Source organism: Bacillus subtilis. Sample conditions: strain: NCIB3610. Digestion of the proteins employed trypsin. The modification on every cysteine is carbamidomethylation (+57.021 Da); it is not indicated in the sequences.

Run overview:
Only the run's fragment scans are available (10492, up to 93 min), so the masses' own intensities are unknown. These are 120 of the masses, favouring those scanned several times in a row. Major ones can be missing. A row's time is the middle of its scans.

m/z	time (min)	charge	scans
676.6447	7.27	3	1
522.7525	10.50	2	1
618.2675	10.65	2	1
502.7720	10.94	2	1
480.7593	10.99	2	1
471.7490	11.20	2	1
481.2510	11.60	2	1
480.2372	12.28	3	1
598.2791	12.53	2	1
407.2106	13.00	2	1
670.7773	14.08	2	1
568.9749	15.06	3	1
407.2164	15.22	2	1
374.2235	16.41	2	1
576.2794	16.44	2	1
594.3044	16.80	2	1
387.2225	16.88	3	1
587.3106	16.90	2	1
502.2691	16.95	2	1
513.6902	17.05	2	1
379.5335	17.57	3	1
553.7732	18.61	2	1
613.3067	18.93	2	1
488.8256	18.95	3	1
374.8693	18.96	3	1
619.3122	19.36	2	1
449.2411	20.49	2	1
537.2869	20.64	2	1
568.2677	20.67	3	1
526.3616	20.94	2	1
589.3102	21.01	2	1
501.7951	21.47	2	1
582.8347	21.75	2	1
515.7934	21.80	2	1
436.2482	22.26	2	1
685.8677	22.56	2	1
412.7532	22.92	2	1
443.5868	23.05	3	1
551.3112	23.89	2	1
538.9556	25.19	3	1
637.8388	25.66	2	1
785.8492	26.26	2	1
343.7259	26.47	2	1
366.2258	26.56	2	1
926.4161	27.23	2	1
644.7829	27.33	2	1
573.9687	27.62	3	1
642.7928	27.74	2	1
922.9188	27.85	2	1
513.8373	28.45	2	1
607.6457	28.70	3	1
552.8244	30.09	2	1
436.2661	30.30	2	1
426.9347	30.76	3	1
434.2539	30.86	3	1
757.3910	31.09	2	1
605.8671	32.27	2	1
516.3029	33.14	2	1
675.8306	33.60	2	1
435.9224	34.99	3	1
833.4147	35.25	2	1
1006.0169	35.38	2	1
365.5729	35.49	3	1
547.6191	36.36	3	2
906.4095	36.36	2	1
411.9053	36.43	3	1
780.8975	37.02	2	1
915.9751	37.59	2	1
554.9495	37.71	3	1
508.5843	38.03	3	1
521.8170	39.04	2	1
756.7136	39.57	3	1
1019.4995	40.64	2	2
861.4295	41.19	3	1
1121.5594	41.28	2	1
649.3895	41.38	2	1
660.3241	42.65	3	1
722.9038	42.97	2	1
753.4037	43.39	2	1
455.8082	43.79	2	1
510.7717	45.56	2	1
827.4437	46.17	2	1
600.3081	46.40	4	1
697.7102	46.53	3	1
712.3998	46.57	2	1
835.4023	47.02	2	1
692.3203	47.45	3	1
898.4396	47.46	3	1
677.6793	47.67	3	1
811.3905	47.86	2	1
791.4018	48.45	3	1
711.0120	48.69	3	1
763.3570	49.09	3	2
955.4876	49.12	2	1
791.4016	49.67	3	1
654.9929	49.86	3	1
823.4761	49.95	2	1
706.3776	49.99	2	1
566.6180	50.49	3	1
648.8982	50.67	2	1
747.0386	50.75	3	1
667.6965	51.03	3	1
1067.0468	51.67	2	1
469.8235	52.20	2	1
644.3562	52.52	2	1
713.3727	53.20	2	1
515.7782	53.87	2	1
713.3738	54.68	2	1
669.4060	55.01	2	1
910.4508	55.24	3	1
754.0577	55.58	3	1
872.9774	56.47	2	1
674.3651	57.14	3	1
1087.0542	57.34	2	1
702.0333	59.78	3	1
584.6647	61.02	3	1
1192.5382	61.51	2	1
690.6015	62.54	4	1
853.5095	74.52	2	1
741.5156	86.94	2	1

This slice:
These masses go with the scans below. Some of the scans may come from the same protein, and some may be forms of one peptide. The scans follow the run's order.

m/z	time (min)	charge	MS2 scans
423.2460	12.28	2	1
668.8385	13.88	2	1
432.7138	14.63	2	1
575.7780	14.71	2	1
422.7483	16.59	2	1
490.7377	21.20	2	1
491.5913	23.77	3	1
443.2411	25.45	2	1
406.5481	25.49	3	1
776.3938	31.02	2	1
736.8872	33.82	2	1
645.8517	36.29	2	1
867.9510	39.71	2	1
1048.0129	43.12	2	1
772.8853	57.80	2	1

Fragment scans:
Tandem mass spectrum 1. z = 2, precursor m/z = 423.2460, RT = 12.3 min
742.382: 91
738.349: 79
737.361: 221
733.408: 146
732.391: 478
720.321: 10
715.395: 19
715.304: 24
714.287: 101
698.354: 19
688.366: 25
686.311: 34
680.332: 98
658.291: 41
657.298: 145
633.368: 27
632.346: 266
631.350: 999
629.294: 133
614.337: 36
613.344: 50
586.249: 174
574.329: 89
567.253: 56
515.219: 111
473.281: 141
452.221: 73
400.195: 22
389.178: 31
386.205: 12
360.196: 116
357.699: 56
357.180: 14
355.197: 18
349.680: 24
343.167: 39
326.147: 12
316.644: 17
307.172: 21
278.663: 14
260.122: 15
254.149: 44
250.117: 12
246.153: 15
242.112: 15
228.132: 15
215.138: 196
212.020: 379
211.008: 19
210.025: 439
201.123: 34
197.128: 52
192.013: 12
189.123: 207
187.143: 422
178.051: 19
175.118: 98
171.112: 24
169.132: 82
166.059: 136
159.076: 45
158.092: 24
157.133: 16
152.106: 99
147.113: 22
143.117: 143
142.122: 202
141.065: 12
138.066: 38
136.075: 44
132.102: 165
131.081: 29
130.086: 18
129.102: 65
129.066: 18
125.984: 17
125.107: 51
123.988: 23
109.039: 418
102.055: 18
Hits:
1) LTGTINAR (confidence 85%)
2) LTGTLNAR (confidence 15%)
These differ only by I and L, which have the same mass.
Explained peaks (top candidate): y1 175.118 | y2 246.153 | y3 360.196 | y4 473.281 | y5 574.329 | y6 631.350 | y7 732.391 | b2 215.138 | y1-NH3 158.092 | y3-NH3 343.167 | y5-H2O^2 278.663 | y6-H2O 613.344 | y6-H2O^2 307.172 | y7-H2O^2 357.699 | b2-H2O 197.128 | b3-H2O 254.149 | b4-H2O 355.197 | a2 187.143 | TGT-H2O internal 242.112 | TGT internal 260.122

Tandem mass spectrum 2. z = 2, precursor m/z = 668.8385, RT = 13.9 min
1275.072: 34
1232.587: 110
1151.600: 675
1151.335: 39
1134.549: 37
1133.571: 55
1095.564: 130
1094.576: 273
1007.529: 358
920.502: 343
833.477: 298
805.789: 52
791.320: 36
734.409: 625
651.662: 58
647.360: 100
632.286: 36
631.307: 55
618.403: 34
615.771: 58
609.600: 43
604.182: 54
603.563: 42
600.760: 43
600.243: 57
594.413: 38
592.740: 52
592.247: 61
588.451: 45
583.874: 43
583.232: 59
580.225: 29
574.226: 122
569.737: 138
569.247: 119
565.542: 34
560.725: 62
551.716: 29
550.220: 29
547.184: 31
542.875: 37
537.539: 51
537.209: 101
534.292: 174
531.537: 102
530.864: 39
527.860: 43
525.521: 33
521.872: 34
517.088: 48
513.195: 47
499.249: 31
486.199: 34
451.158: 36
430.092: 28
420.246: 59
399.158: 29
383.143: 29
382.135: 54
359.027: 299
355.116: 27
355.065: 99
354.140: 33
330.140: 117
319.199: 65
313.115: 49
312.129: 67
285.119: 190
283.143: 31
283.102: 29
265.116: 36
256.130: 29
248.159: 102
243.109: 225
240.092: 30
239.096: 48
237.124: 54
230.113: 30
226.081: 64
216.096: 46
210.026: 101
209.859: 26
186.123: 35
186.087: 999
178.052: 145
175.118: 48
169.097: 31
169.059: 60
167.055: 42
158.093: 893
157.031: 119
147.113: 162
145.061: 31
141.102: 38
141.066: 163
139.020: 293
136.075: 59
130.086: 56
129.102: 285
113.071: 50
Hits:
1) NAGSSSVSINTATK (confidence 99%)
Explained peaks: y1 147.113 | y2 248.159 | y3 319.199 | y4 420.246 | y5 534.292 | y6 647.360 | y7 734.409 | y8 833.477 | y9 920.502 | y10 1007.529 | y11 1094.576 | y12 1151.600 | b2 186.087 | b3 243.109 | b4 330.140 | y1-H2O 129.102 | y1-NH3 130.086 | y12-H2O 1133.571 | y12-NH3 1134.549 | b2-NH3 169.059 | b3-NH3 226.081 | b4-H2O 312.129 | b4-NH3 313.115 | b5-H2O 399.158 | b6-H2O 486.199 | a2 158.093 | GS internal 145.061 | NT internal 216.096

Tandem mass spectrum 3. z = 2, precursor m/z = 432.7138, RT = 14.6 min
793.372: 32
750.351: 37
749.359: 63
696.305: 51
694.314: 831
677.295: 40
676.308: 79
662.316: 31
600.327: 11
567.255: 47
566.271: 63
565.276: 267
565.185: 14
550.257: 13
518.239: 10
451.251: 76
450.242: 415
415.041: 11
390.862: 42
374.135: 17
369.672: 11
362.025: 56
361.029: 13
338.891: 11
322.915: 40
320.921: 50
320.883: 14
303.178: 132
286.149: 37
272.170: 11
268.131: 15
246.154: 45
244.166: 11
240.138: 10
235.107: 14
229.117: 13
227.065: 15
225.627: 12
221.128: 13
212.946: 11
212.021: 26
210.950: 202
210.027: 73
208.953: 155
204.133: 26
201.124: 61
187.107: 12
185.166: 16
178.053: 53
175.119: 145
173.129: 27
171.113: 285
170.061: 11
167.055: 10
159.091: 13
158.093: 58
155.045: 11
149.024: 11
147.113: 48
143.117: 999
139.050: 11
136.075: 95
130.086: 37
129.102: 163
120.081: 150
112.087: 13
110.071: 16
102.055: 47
Hits:
1) AVEDFGAR (confidence 99%)
Explained peaks: y1 175.119 | y2 246.154 | y3 303.178 | y4 450.242 | y4^2 225.627 | y5 565.276 | y6 694.314 | y7 793.372 | b2 171.113 | y1-NH3 158.093 | y3-NH3 286.149 | y6-H2O 676.308 | y6-NH3 677.295 | a2 143.117 | VE-CO internal 201.124 | VE internal 229.117 | Imm-E 102.055 | Imm-R-NH3 112.087 | Imm-F 120.081

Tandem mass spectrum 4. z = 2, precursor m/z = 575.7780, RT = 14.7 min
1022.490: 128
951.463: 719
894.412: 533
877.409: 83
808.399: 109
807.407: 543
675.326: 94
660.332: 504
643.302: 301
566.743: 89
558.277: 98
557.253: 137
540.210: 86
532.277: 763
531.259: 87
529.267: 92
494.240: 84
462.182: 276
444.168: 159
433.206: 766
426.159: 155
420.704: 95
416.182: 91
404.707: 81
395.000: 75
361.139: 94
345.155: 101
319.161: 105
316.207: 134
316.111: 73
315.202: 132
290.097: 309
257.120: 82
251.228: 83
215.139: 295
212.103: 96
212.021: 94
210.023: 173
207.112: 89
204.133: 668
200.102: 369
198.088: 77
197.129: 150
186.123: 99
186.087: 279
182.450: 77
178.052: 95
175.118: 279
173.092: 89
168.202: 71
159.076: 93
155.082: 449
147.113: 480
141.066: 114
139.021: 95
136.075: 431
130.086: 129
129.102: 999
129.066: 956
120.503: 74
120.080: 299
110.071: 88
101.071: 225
Hits:
1) AGAGSFQVNDGK (confidence 99%)
Explained peaks: y1 147.113 | y2 204.133 | y3 319.161 | y4 433.206 | y5 532.277 | y6 660.332 | y7 807.407 | y9 951.463 | y10 1022.490 | b2 129.066 | b3 200.102 | b4 257.120 | y1-H2O 129.102 | y1-NH3 130.086 | y2-H2O 186.123 | y4-NH3 416.182 | y6-NH3 643.302 | y8-NH3 877.409 | y11-H2O^2 531.259 | a2 101.071 | GAG internal 186.087 | Imm-F 120.080

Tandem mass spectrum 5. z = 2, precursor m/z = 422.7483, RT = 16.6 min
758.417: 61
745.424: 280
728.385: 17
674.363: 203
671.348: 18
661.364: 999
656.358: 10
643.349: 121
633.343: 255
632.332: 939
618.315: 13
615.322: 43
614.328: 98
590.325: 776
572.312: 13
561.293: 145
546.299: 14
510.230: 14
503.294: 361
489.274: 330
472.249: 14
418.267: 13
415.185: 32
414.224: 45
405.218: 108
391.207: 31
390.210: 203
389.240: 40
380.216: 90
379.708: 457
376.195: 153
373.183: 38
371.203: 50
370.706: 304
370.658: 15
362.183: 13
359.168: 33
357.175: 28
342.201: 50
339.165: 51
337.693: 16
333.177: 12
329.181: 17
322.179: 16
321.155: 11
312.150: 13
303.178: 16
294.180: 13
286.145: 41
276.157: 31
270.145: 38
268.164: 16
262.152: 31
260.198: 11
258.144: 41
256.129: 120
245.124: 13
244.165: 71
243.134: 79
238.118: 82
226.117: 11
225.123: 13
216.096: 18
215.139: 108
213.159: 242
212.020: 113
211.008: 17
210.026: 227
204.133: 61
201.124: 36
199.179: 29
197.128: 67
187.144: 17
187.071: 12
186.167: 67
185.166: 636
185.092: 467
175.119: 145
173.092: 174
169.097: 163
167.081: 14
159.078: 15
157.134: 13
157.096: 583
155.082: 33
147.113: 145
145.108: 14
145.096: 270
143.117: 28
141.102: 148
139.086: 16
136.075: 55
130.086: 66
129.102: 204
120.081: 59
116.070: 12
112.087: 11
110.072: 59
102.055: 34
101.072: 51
Hits:
1) VLEISQR (confidence 99%)
Explained peaks: y1 175.119 | y2 303.178 | y3 390.210 | y4 503.294 | y5 632.332 | y6 745.424 | b2 213.159 | b3 342.201 | y3-NH3 373.183 | y5-H2O 614.328 | y6-NH3 728.385 | a2 185.166 | ISQ internal 329.181 | Imm-Q 101.072 | Imm-E 102.055 | Imm-R-NH3 112.087 | a2 13C 186.167

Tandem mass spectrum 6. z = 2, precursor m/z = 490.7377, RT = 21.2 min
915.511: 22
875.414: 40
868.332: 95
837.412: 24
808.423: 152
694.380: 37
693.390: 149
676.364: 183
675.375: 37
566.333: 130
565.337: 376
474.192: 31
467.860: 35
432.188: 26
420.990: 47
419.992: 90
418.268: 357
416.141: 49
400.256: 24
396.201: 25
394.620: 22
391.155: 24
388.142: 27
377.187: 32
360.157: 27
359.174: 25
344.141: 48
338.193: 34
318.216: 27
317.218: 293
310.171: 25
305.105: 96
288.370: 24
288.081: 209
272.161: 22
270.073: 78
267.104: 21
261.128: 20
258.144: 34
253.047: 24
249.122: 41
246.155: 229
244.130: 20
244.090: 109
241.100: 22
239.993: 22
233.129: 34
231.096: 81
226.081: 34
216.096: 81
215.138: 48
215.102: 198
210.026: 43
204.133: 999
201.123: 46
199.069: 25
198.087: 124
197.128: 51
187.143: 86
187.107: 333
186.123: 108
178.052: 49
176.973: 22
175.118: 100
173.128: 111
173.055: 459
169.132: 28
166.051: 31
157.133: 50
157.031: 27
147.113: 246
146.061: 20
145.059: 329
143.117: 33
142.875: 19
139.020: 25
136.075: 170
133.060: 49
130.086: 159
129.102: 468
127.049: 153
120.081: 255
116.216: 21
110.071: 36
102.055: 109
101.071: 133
Hits:
1) DGDQFTIGK (confidence 99%)
Explained peaks: y1 147.113 | y2 204.133 | y3 317.218 | y4 418.268 | y5 565.337 | y6 693.390 | y7 808.423 | b2 173.055 | b3 288.081 | b4 416.141 | y1-H2O 129.102 | y1-NH3 130.086 | y2-H2O 186.123 | y2-NH3 187.107 | y4-H2O 400.256 | y4-NH3^2 201.123 | y6-H2O 675.375 | y6-NH3 676.364 | y6-H2O^2 338.193 | y7-NH3^2 396.201 | b3-H2O 270.073 | a2 145.059 | TI-CO internal 187.143 | TI-H2O internal 197.128 | TI internal 215.138 | FT internal 249.122 | TIG internal 272.161 | Imm-Q 101.071 | Imm-F 120.081 | a2 13C 146.061

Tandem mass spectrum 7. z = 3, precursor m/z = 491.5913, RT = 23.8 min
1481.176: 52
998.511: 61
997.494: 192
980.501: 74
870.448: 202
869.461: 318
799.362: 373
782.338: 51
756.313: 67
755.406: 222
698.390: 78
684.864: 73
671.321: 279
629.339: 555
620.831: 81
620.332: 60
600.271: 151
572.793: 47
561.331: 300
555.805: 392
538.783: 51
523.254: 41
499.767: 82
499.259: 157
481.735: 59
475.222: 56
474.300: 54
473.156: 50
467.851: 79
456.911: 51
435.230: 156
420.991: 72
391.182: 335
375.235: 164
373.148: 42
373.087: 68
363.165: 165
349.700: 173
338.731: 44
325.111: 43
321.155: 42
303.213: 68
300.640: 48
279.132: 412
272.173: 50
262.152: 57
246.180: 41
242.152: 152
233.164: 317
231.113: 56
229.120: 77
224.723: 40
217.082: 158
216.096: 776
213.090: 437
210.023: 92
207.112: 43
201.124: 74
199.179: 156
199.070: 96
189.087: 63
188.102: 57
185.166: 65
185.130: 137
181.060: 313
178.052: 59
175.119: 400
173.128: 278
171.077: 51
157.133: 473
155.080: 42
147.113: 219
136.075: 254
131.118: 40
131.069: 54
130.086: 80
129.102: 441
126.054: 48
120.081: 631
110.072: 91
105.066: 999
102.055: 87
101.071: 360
Hits:
1) SQFLQNGHSVLSR (confidence 99%)
Explained peaks: y1 175.119 | y2 262.152 | y3 375.235 | y4 474.300 | y5 561.331 | y6 698.390 | y6^2 349.700 | y7 755.406 | y8 869.461 | y8^2 435.230 | y9^2 499.259 | y10^2 555.805 | y11^2 629.339 | b2 216.096 | b3 363.165 | y9-NH3 980.501 | y11-H2O^2 620.332 | y11-NH3^2 620.831 | y12-NH3^2 684.864 | b2-NH3 199.070 | a2 188.102 | Imm-Q 101.071 | Imm-H 110.072 | Imm-F 120.081

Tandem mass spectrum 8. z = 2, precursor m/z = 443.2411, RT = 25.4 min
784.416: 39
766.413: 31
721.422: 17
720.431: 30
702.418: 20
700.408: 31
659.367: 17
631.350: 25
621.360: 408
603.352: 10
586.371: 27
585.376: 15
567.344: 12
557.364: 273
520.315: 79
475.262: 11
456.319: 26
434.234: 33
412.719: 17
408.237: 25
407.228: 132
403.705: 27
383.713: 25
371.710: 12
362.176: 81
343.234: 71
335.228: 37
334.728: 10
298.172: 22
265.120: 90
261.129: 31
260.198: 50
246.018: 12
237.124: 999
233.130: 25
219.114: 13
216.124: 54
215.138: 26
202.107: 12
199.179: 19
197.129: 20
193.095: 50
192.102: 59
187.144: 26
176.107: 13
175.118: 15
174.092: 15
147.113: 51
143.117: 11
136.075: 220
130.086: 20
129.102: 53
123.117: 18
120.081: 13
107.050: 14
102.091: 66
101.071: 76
Hits:
1) TYTIM(+15.99)LK (confidence 99%)
Explained peaks: y1 147.113 | y2 260.198 | y3 407.228 | y4 520.315 | y5 621.360 | y6 784.416 | b2 265.120 | y1-H2O 129.102 | y1-NH3 130.086 | y3-CH4SO 343.234 | y4-CH4SO 456.319 | y5-CH4SO 557.364 | y5-H2O 603.352 | y6-CH4SO 720.431 | y6-H2O 766.413 | y6-H2O^2 383.713 | a2 237.124 | prec-H2O^2 434.234 | TI-CO internal 187.144 | TI-H2O internal 197.129 | TI internal 215.138 | IM(+15.99)-CO internal 233.130 | IM(+15.99) internal 261.129 | TIM(+15.99) internal 362.176 | Imm-Y 136.075

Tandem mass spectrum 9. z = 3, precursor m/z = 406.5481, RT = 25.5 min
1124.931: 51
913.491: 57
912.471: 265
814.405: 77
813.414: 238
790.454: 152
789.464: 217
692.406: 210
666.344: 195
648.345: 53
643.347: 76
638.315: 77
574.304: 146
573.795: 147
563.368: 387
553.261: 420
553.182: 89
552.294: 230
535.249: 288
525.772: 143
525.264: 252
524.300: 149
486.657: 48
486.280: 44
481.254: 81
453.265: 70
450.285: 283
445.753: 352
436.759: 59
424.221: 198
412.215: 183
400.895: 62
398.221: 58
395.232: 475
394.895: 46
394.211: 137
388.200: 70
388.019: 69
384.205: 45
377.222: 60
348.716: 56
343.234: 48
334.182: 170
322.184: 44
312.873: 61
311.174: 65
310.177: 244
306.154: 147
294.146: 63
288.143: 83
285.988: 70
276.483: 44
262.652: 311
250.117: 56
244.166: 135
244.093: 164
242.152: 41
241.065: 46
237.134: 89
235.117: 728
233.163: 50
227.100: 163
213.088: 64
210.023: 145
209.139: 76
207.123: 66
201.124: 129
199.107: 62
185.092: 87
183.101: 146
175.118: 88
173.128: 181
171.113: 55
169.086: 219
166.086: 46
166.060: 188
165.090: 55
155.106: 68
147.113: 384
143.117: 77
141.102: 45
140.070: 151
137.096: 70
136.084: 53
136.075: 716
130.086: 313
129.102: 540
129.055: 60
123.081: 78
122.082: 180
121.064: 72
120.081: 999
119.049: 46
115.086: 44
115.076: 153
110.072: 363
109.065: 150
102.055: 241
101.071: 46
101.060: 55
Hits:
1) APHVFLENYK (confidence 99%)
Explained peaks: y1 147.113 | y2 310.177 | y3 424.221 | y4 553.261 | y5 666.344 | y6 813.414 | y7 912.471 | y8^2 525.264 | y9^2 573.795 | b3 306.154 | b5 552.294 | y1-H2O 129.102 | y1-NH3 130.086 | y4-H2O 535.249 | y5-H2O 648.345 | b3-H2O 288.143 | a2 141.102 | a5 524.300 | HVF internal 384.205 | PHVF internal 481.254 | Imm-E 102.055 | Imm-H 110.072 | Imm-F 120.081 | Imm-Y 136.075

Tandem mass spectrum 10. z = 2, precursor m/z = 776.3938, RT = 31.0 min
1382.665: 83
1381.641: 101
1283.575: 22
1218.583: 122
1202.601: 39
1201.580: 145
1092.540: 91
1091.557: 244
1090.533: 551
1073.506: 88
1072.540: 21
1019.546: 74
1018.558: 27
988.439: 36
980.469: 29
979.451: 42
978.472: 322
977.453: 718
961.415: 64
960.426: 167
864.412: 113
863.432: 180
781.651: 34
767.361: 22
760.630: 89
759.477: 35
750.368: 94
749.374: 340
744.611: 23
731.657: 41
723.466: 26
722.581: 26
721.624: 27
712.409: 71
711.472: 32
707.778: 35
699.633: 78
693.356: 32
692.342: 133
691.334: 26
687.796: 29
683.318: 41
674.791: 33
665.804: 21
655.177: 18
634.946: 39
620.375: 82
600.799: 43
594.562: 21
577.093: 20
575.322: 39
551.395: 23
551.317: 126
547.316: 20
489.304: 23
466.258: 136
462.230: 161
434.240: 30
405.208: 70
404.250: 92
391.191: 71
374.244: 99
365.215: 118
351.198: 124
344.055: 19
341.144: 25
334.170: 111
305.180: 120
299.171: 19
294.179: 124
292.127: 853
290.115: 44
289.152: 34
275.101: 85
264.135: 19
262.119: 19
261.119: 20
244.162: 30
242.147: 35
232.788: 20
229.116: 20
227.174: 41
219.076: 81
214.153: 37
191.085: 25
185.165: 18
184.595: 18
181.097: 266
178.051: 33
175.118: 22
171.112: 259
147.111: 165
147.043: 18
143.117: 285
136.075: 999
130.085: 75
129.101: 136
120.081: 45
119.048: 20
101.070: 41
Hits:
1) AVYQINNGPETAFK (confidence 99%)
Explained peaks: y1 147.111 | y2 294.179 | y3 365.215 | y4 466.258 | y6 692.342 | y7 749.374 | y8 863.432 | y9 977.453 | y10 1090.533 | y11 1218.583 | y12 1381.641 | y12^2 691.334 | b2 171.112 | b3 334.170 | b4 462.230 | b5 575.322 | y1-H2O 129.101 | y1-NH3 130.085 | y9-NH3 960.426 | y10-H2O 1072.540 | y10-NH3 1073.506 | y11-NH3 1201.580 | y11-H2O^2 600.799 | a2 143.117 | a5 547.316 | QI-CO internal 214.153 | QI internal 242.147 | YQ internal 292.127 | VYQ internal 391.191 | YQI internal 405.208 | Imm-Q 101.070 | Imm-F 120.081 | Imm-Y 136.075

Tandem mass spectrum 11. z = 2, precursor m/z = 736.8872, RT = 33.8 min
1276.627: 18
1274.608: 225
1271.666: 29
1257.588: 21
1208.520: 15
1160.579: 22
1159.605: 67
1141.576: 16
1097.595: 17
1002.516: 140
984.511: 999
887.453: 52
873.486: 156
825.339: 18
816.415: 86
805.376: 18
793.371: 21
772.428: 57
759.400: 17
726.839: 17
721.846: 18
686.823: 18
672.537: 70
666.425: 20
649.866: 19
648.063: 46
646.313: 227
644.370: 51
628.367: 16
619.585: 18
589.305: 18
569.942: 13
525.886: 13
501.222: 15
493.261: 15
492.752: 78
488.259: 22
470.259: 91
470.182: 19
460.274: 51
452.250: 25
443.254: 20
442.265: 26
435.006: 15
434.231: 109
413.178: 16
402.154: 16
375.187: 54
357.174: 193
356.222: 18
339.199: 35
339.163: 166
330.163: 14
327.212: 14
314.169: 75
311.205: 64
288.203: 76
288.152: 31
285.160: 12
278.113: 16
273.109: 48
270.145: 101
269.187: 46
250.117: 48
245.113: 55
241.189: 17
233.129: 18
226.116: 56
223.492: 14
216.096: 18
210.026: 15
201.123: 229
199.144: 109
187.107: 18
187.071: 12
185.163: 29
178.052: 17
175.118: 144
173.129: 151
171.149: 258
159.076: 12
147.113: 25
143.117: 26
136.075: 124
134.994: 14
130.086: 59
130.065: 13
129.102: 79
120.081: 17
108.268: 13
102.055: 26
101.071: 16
Hits: no confident match

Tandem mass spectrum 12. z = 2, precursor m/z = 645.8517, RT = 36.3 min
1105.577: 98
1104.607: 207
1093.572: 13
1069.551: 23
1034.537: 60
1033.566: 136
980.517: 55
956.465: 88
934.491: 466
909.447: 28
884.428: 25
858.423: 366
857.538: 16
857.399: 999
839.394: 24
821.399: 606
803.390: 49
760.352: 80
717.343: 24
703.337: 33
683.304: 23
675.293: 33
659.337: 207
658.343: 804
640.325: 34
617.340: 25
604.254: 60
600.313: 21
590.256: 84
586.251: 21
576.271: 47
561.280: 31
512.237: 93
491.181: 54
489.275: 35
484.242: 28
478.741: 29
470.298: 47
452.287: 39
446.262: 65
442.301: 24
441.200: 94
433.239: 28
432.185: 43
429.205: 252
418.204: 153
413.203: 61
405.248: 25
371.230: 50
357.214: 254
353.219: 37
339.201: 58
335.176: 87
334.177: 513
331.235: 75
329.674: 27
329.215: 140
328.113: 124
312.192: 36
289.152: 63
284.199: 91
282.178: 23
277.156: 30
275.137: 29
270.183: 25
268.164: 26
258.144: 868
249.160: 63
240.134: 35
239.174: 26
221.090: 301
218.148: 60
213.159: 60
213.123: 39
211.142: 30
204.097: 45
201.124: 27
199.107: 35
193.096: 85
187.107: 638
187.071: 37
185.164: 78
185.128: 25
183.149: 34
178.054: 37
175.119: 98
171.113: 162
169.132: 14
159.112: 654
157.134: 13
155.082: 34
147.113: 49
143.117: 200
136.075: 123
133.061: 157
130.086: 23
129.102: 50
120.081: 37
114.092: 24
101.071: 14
Hits:
1) SVAVLYPDDIAK (confidence 99%)
Explained peaks: y1 147.113 | y2 218.148 | y3 331.235 | y4 446.262 | y5 561.280 | y6 658.343 | y6^2 329.674 | y7 821.399 | y8 934.491 | y9 1033.566 | y10 1104.607 | b2 187.107 | b3 258.144 | b4 357.214 | b5 470.298 | y1-H2O 129.102 | y1-NH3 130.086 | y2-NH3 201.124 | y6-H2O 640.325 | y7-H2O 803.390 | b3-H2O 240.134 | b4-H2O 339.201 | b5-H2O 452.287 | a2 159.112 | a5 442.301 | VA-CO internal 143.117 | IA-CO internal 157.134 | VA internal 171.113 | IA internal 185.128 | VL-CO internal 185.164 | VL internal 213.159 | LY-CO internal 249.160 | VAV internal 270.183 | LY internal 277.156 | AVL internal 284.199 | PDD internal 328.113 | PDDI internal 441.200 | YPDD internal 491.181 | PDDIA internal 512.237 | Imm-Y 136.075

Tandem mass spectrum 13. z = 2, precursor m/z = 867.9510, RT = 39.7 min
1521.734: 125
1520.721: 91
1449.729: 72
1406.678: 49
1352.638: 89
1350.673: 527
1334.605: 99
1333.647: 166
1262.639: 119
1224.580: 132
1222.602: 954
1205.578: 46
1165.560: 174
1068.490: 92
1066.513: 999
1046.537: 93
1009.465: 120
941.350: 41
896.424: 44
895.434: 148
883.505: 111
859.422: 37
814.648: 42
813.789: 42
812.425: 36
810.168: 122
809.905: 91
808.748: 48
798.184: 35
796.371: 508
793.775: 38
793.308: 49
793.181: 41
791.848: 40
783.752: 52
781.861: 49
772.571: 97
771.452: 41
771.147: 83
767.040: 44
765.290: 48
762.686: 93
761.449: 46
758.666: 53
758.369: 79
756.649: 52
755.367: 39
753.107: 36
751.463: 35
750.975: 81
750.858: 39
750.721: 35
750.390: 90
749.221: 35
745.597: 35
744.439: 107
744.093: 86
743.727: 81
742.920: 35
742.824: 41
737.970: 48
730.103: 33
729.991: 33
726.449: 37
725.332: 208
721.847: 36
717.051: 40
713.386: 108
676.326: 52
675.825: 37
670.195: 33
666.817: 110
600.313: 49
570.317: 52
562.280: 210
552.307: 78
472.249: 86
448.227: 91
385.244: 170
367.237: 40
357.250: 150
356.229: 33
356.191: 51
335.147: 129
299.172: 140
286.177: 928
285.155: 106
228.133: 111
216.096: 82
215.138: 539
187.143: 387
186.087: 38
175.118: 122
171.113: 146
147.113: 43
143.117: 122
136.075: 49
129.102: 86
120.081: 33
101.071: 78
Hits:
1) TIAVQGVGNVAYNLCR (confidence 99%)
Explained peaks: y1 175.118 | y2 335.147 | y3 448.227 | y4 562.280 | y5 725.332 | y6 796.371 | y7 895.434 | y9 1066.513 | y10 1165.560 | y11 1222.602 | y12 1350.673 | y12^2 675.825 | y13 1449.729 | b2 215.138 | b3 286.177 | b4 385.244 | b6 570.317 | y11-NH3 1205.578 | y12-NH3 1333.647 | b4-H2O 367.237 | b6-H2O 552.307 | a2 187.143 | a4 357.250 | prec-NH3^2 859.422 | AV-CO internal 143.117 | AV internal 171.113 | QG internal 186.087 | VQ internal 228.133 | VQG internal 285.155 | AVQ internal 299.172 | AVQG internal 356.191 | Imm-Q 101.071 | Imm-Y 136.075 | y12^2 13C 676.326

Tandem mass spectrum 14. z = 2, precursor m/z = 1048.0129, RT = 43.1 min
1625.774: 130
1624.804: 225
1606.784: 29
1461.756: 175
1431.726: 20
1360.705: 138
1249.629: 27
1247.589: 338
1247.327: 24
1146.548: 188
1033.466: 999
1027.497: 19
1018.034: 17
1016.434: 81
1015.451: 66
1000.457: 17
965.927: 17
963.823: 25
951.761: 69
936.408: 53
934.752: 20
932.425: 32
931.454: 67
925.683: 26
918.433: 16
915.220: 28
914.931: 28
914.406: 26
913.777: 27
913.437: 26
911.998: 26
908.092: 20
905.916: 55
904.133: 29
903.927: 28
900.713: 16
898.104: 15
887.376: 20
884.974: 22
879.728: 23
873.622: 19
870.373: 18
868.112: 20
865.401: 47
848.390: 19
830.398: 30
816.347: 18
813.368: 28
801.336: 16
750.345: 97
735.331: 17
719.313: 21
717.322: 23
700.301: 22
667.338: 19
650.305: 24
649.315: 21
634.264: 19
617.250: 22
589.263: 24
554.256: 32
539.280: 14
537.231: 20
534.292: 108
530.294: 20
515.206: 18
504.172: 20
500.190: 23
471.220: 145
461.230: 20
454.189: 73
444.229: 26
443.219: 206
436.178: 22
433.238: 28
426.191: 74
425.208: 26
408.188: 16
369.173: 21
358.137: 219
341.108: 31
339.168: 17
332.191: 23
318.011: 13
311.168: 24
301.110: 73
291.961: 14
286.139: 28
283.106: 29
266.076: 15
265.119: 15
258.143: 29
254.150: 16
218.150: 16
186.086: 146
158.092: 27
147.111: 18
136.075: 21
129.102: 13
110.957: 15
Hits:
1) NADGIYTLTLPADTDTTNAK (confidence 99%)
Explained peaks: y1 147.111 | y2 218.150 | y3 332.191 | y4 433.238 | y5 534.292 | y6 649.315 | y8 865.401 | y10 1033.466 | y11 1146.548 | y12 1247.589 | y13 1360.705 | y14 1461.756 | y15 1624.804 | b2 186.086 | b3 301.110 | b4 358.137 | b5 471.220 | b7 735.331 | y1-H2O 129.102 | y9-H2O 918.433 | y10-H2O 1015.451 | y10-NH3 1016.434 | y15-H2O 1606.784 | b3-H2O 283.106 | b4-NH3 341.108 | b5-NH3 454.189 | b6-NH3 617.250 | b7-H2O 717.322 | b8-H2O 830.398 | b9-H2O 931.454 | b9-NH3 932.425 | a2 158.092 | YT internal 265.119 | DGI internal 286.139 | Imm-Y 136.075

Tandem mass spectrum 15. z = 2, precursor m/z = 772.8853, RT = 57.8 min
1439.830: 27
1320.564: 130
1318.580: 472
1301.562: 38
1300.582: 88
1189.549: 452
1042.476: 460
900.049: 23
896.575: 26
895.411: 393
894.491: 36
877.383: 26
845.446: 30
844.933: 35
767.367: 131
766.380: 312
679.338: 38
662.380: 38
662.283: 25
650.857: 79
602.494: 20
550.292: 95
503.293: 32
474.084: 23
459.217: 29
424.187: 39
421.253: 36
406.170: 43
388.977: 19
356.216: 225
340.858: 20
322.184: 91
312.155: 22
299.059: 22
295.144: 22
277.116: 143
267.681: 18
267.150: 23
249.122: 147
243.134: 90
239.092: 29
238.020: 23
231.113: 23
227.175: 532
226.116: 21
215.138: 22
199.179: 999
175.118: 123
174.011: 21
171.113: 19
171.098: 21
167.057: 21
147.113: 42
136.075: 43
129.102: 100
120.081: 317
Hits:
1) LIEFFESEEVFR (confidence 99%)
Explained peaks: y1 175.118 | y2 322.184 | y3 421.253 | y4 550.292 | y5 679.338 | y6 766.380 | y7 895.411 | y8 1042.476 | y9 1189.549 | y10 1318.580 | b2 227.175 | b3 356.216 | b4 503.293 | y10-H2O 1300.582 | y10-NH3 1301.562 | a2 199.179 | IE-CO internal 215.138 | IE internal 243.134 | EF-CO internal 249.122 | FF-CO internal 267.150 | EF internal 277.116 | FF internal 295.144 | EFF internal 424.187 | Imm-F 120.081

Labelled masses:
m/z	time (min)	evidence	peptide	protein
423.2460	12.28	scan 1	LTGTINAR	amyE
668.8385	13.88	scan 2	NAGSSSVSINTATK	amyE
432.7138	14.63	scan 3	AVEDFGAR	yqiT
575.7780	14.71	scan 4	AGAGSFQVNDGK	amyE
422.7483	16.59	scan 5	VLEISQR	yqiT
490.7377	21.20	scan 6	DGDQFTIGK	amyE
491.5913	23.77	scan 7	SQFLQNGHSVLSR	yqiT
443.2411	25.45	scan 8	TYTIM(+15.99)LK	amyE
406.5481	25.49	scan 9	APHVFLENYK	amyE
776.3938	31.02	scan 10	AVYQINNGPETAFK	amyE
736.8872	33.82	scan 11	unlabelled	-
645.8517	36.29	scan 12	SVAVLYPDDIAK	amyE
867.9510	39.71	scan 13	TIAVQGVGNVAYNLCR	yqiT
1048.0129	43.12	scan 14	NADGIYTLTLPADTDTTNAK	amyE
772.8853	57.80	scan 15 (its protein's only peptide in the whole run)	LIEFFESEEVFR	opcR (rests on one peptide)

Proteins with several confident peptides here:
- Scans 1, 2, 4, 6, 8, 9, 10, 12 and 14: 9 peptides of Alpha-amylase (amyE, P00691). These scans cover residues 416-429, 439-480, 504-526, 533-539 and 603-622 of its 659 residues.
- Scans 3, 5, 7 and 13: 4 peptides of Leucine dehydrogenase (yqiT, P54531). These scans cover residues 175-190, 212-219, 320-326 and 351-363 of its 364 residues.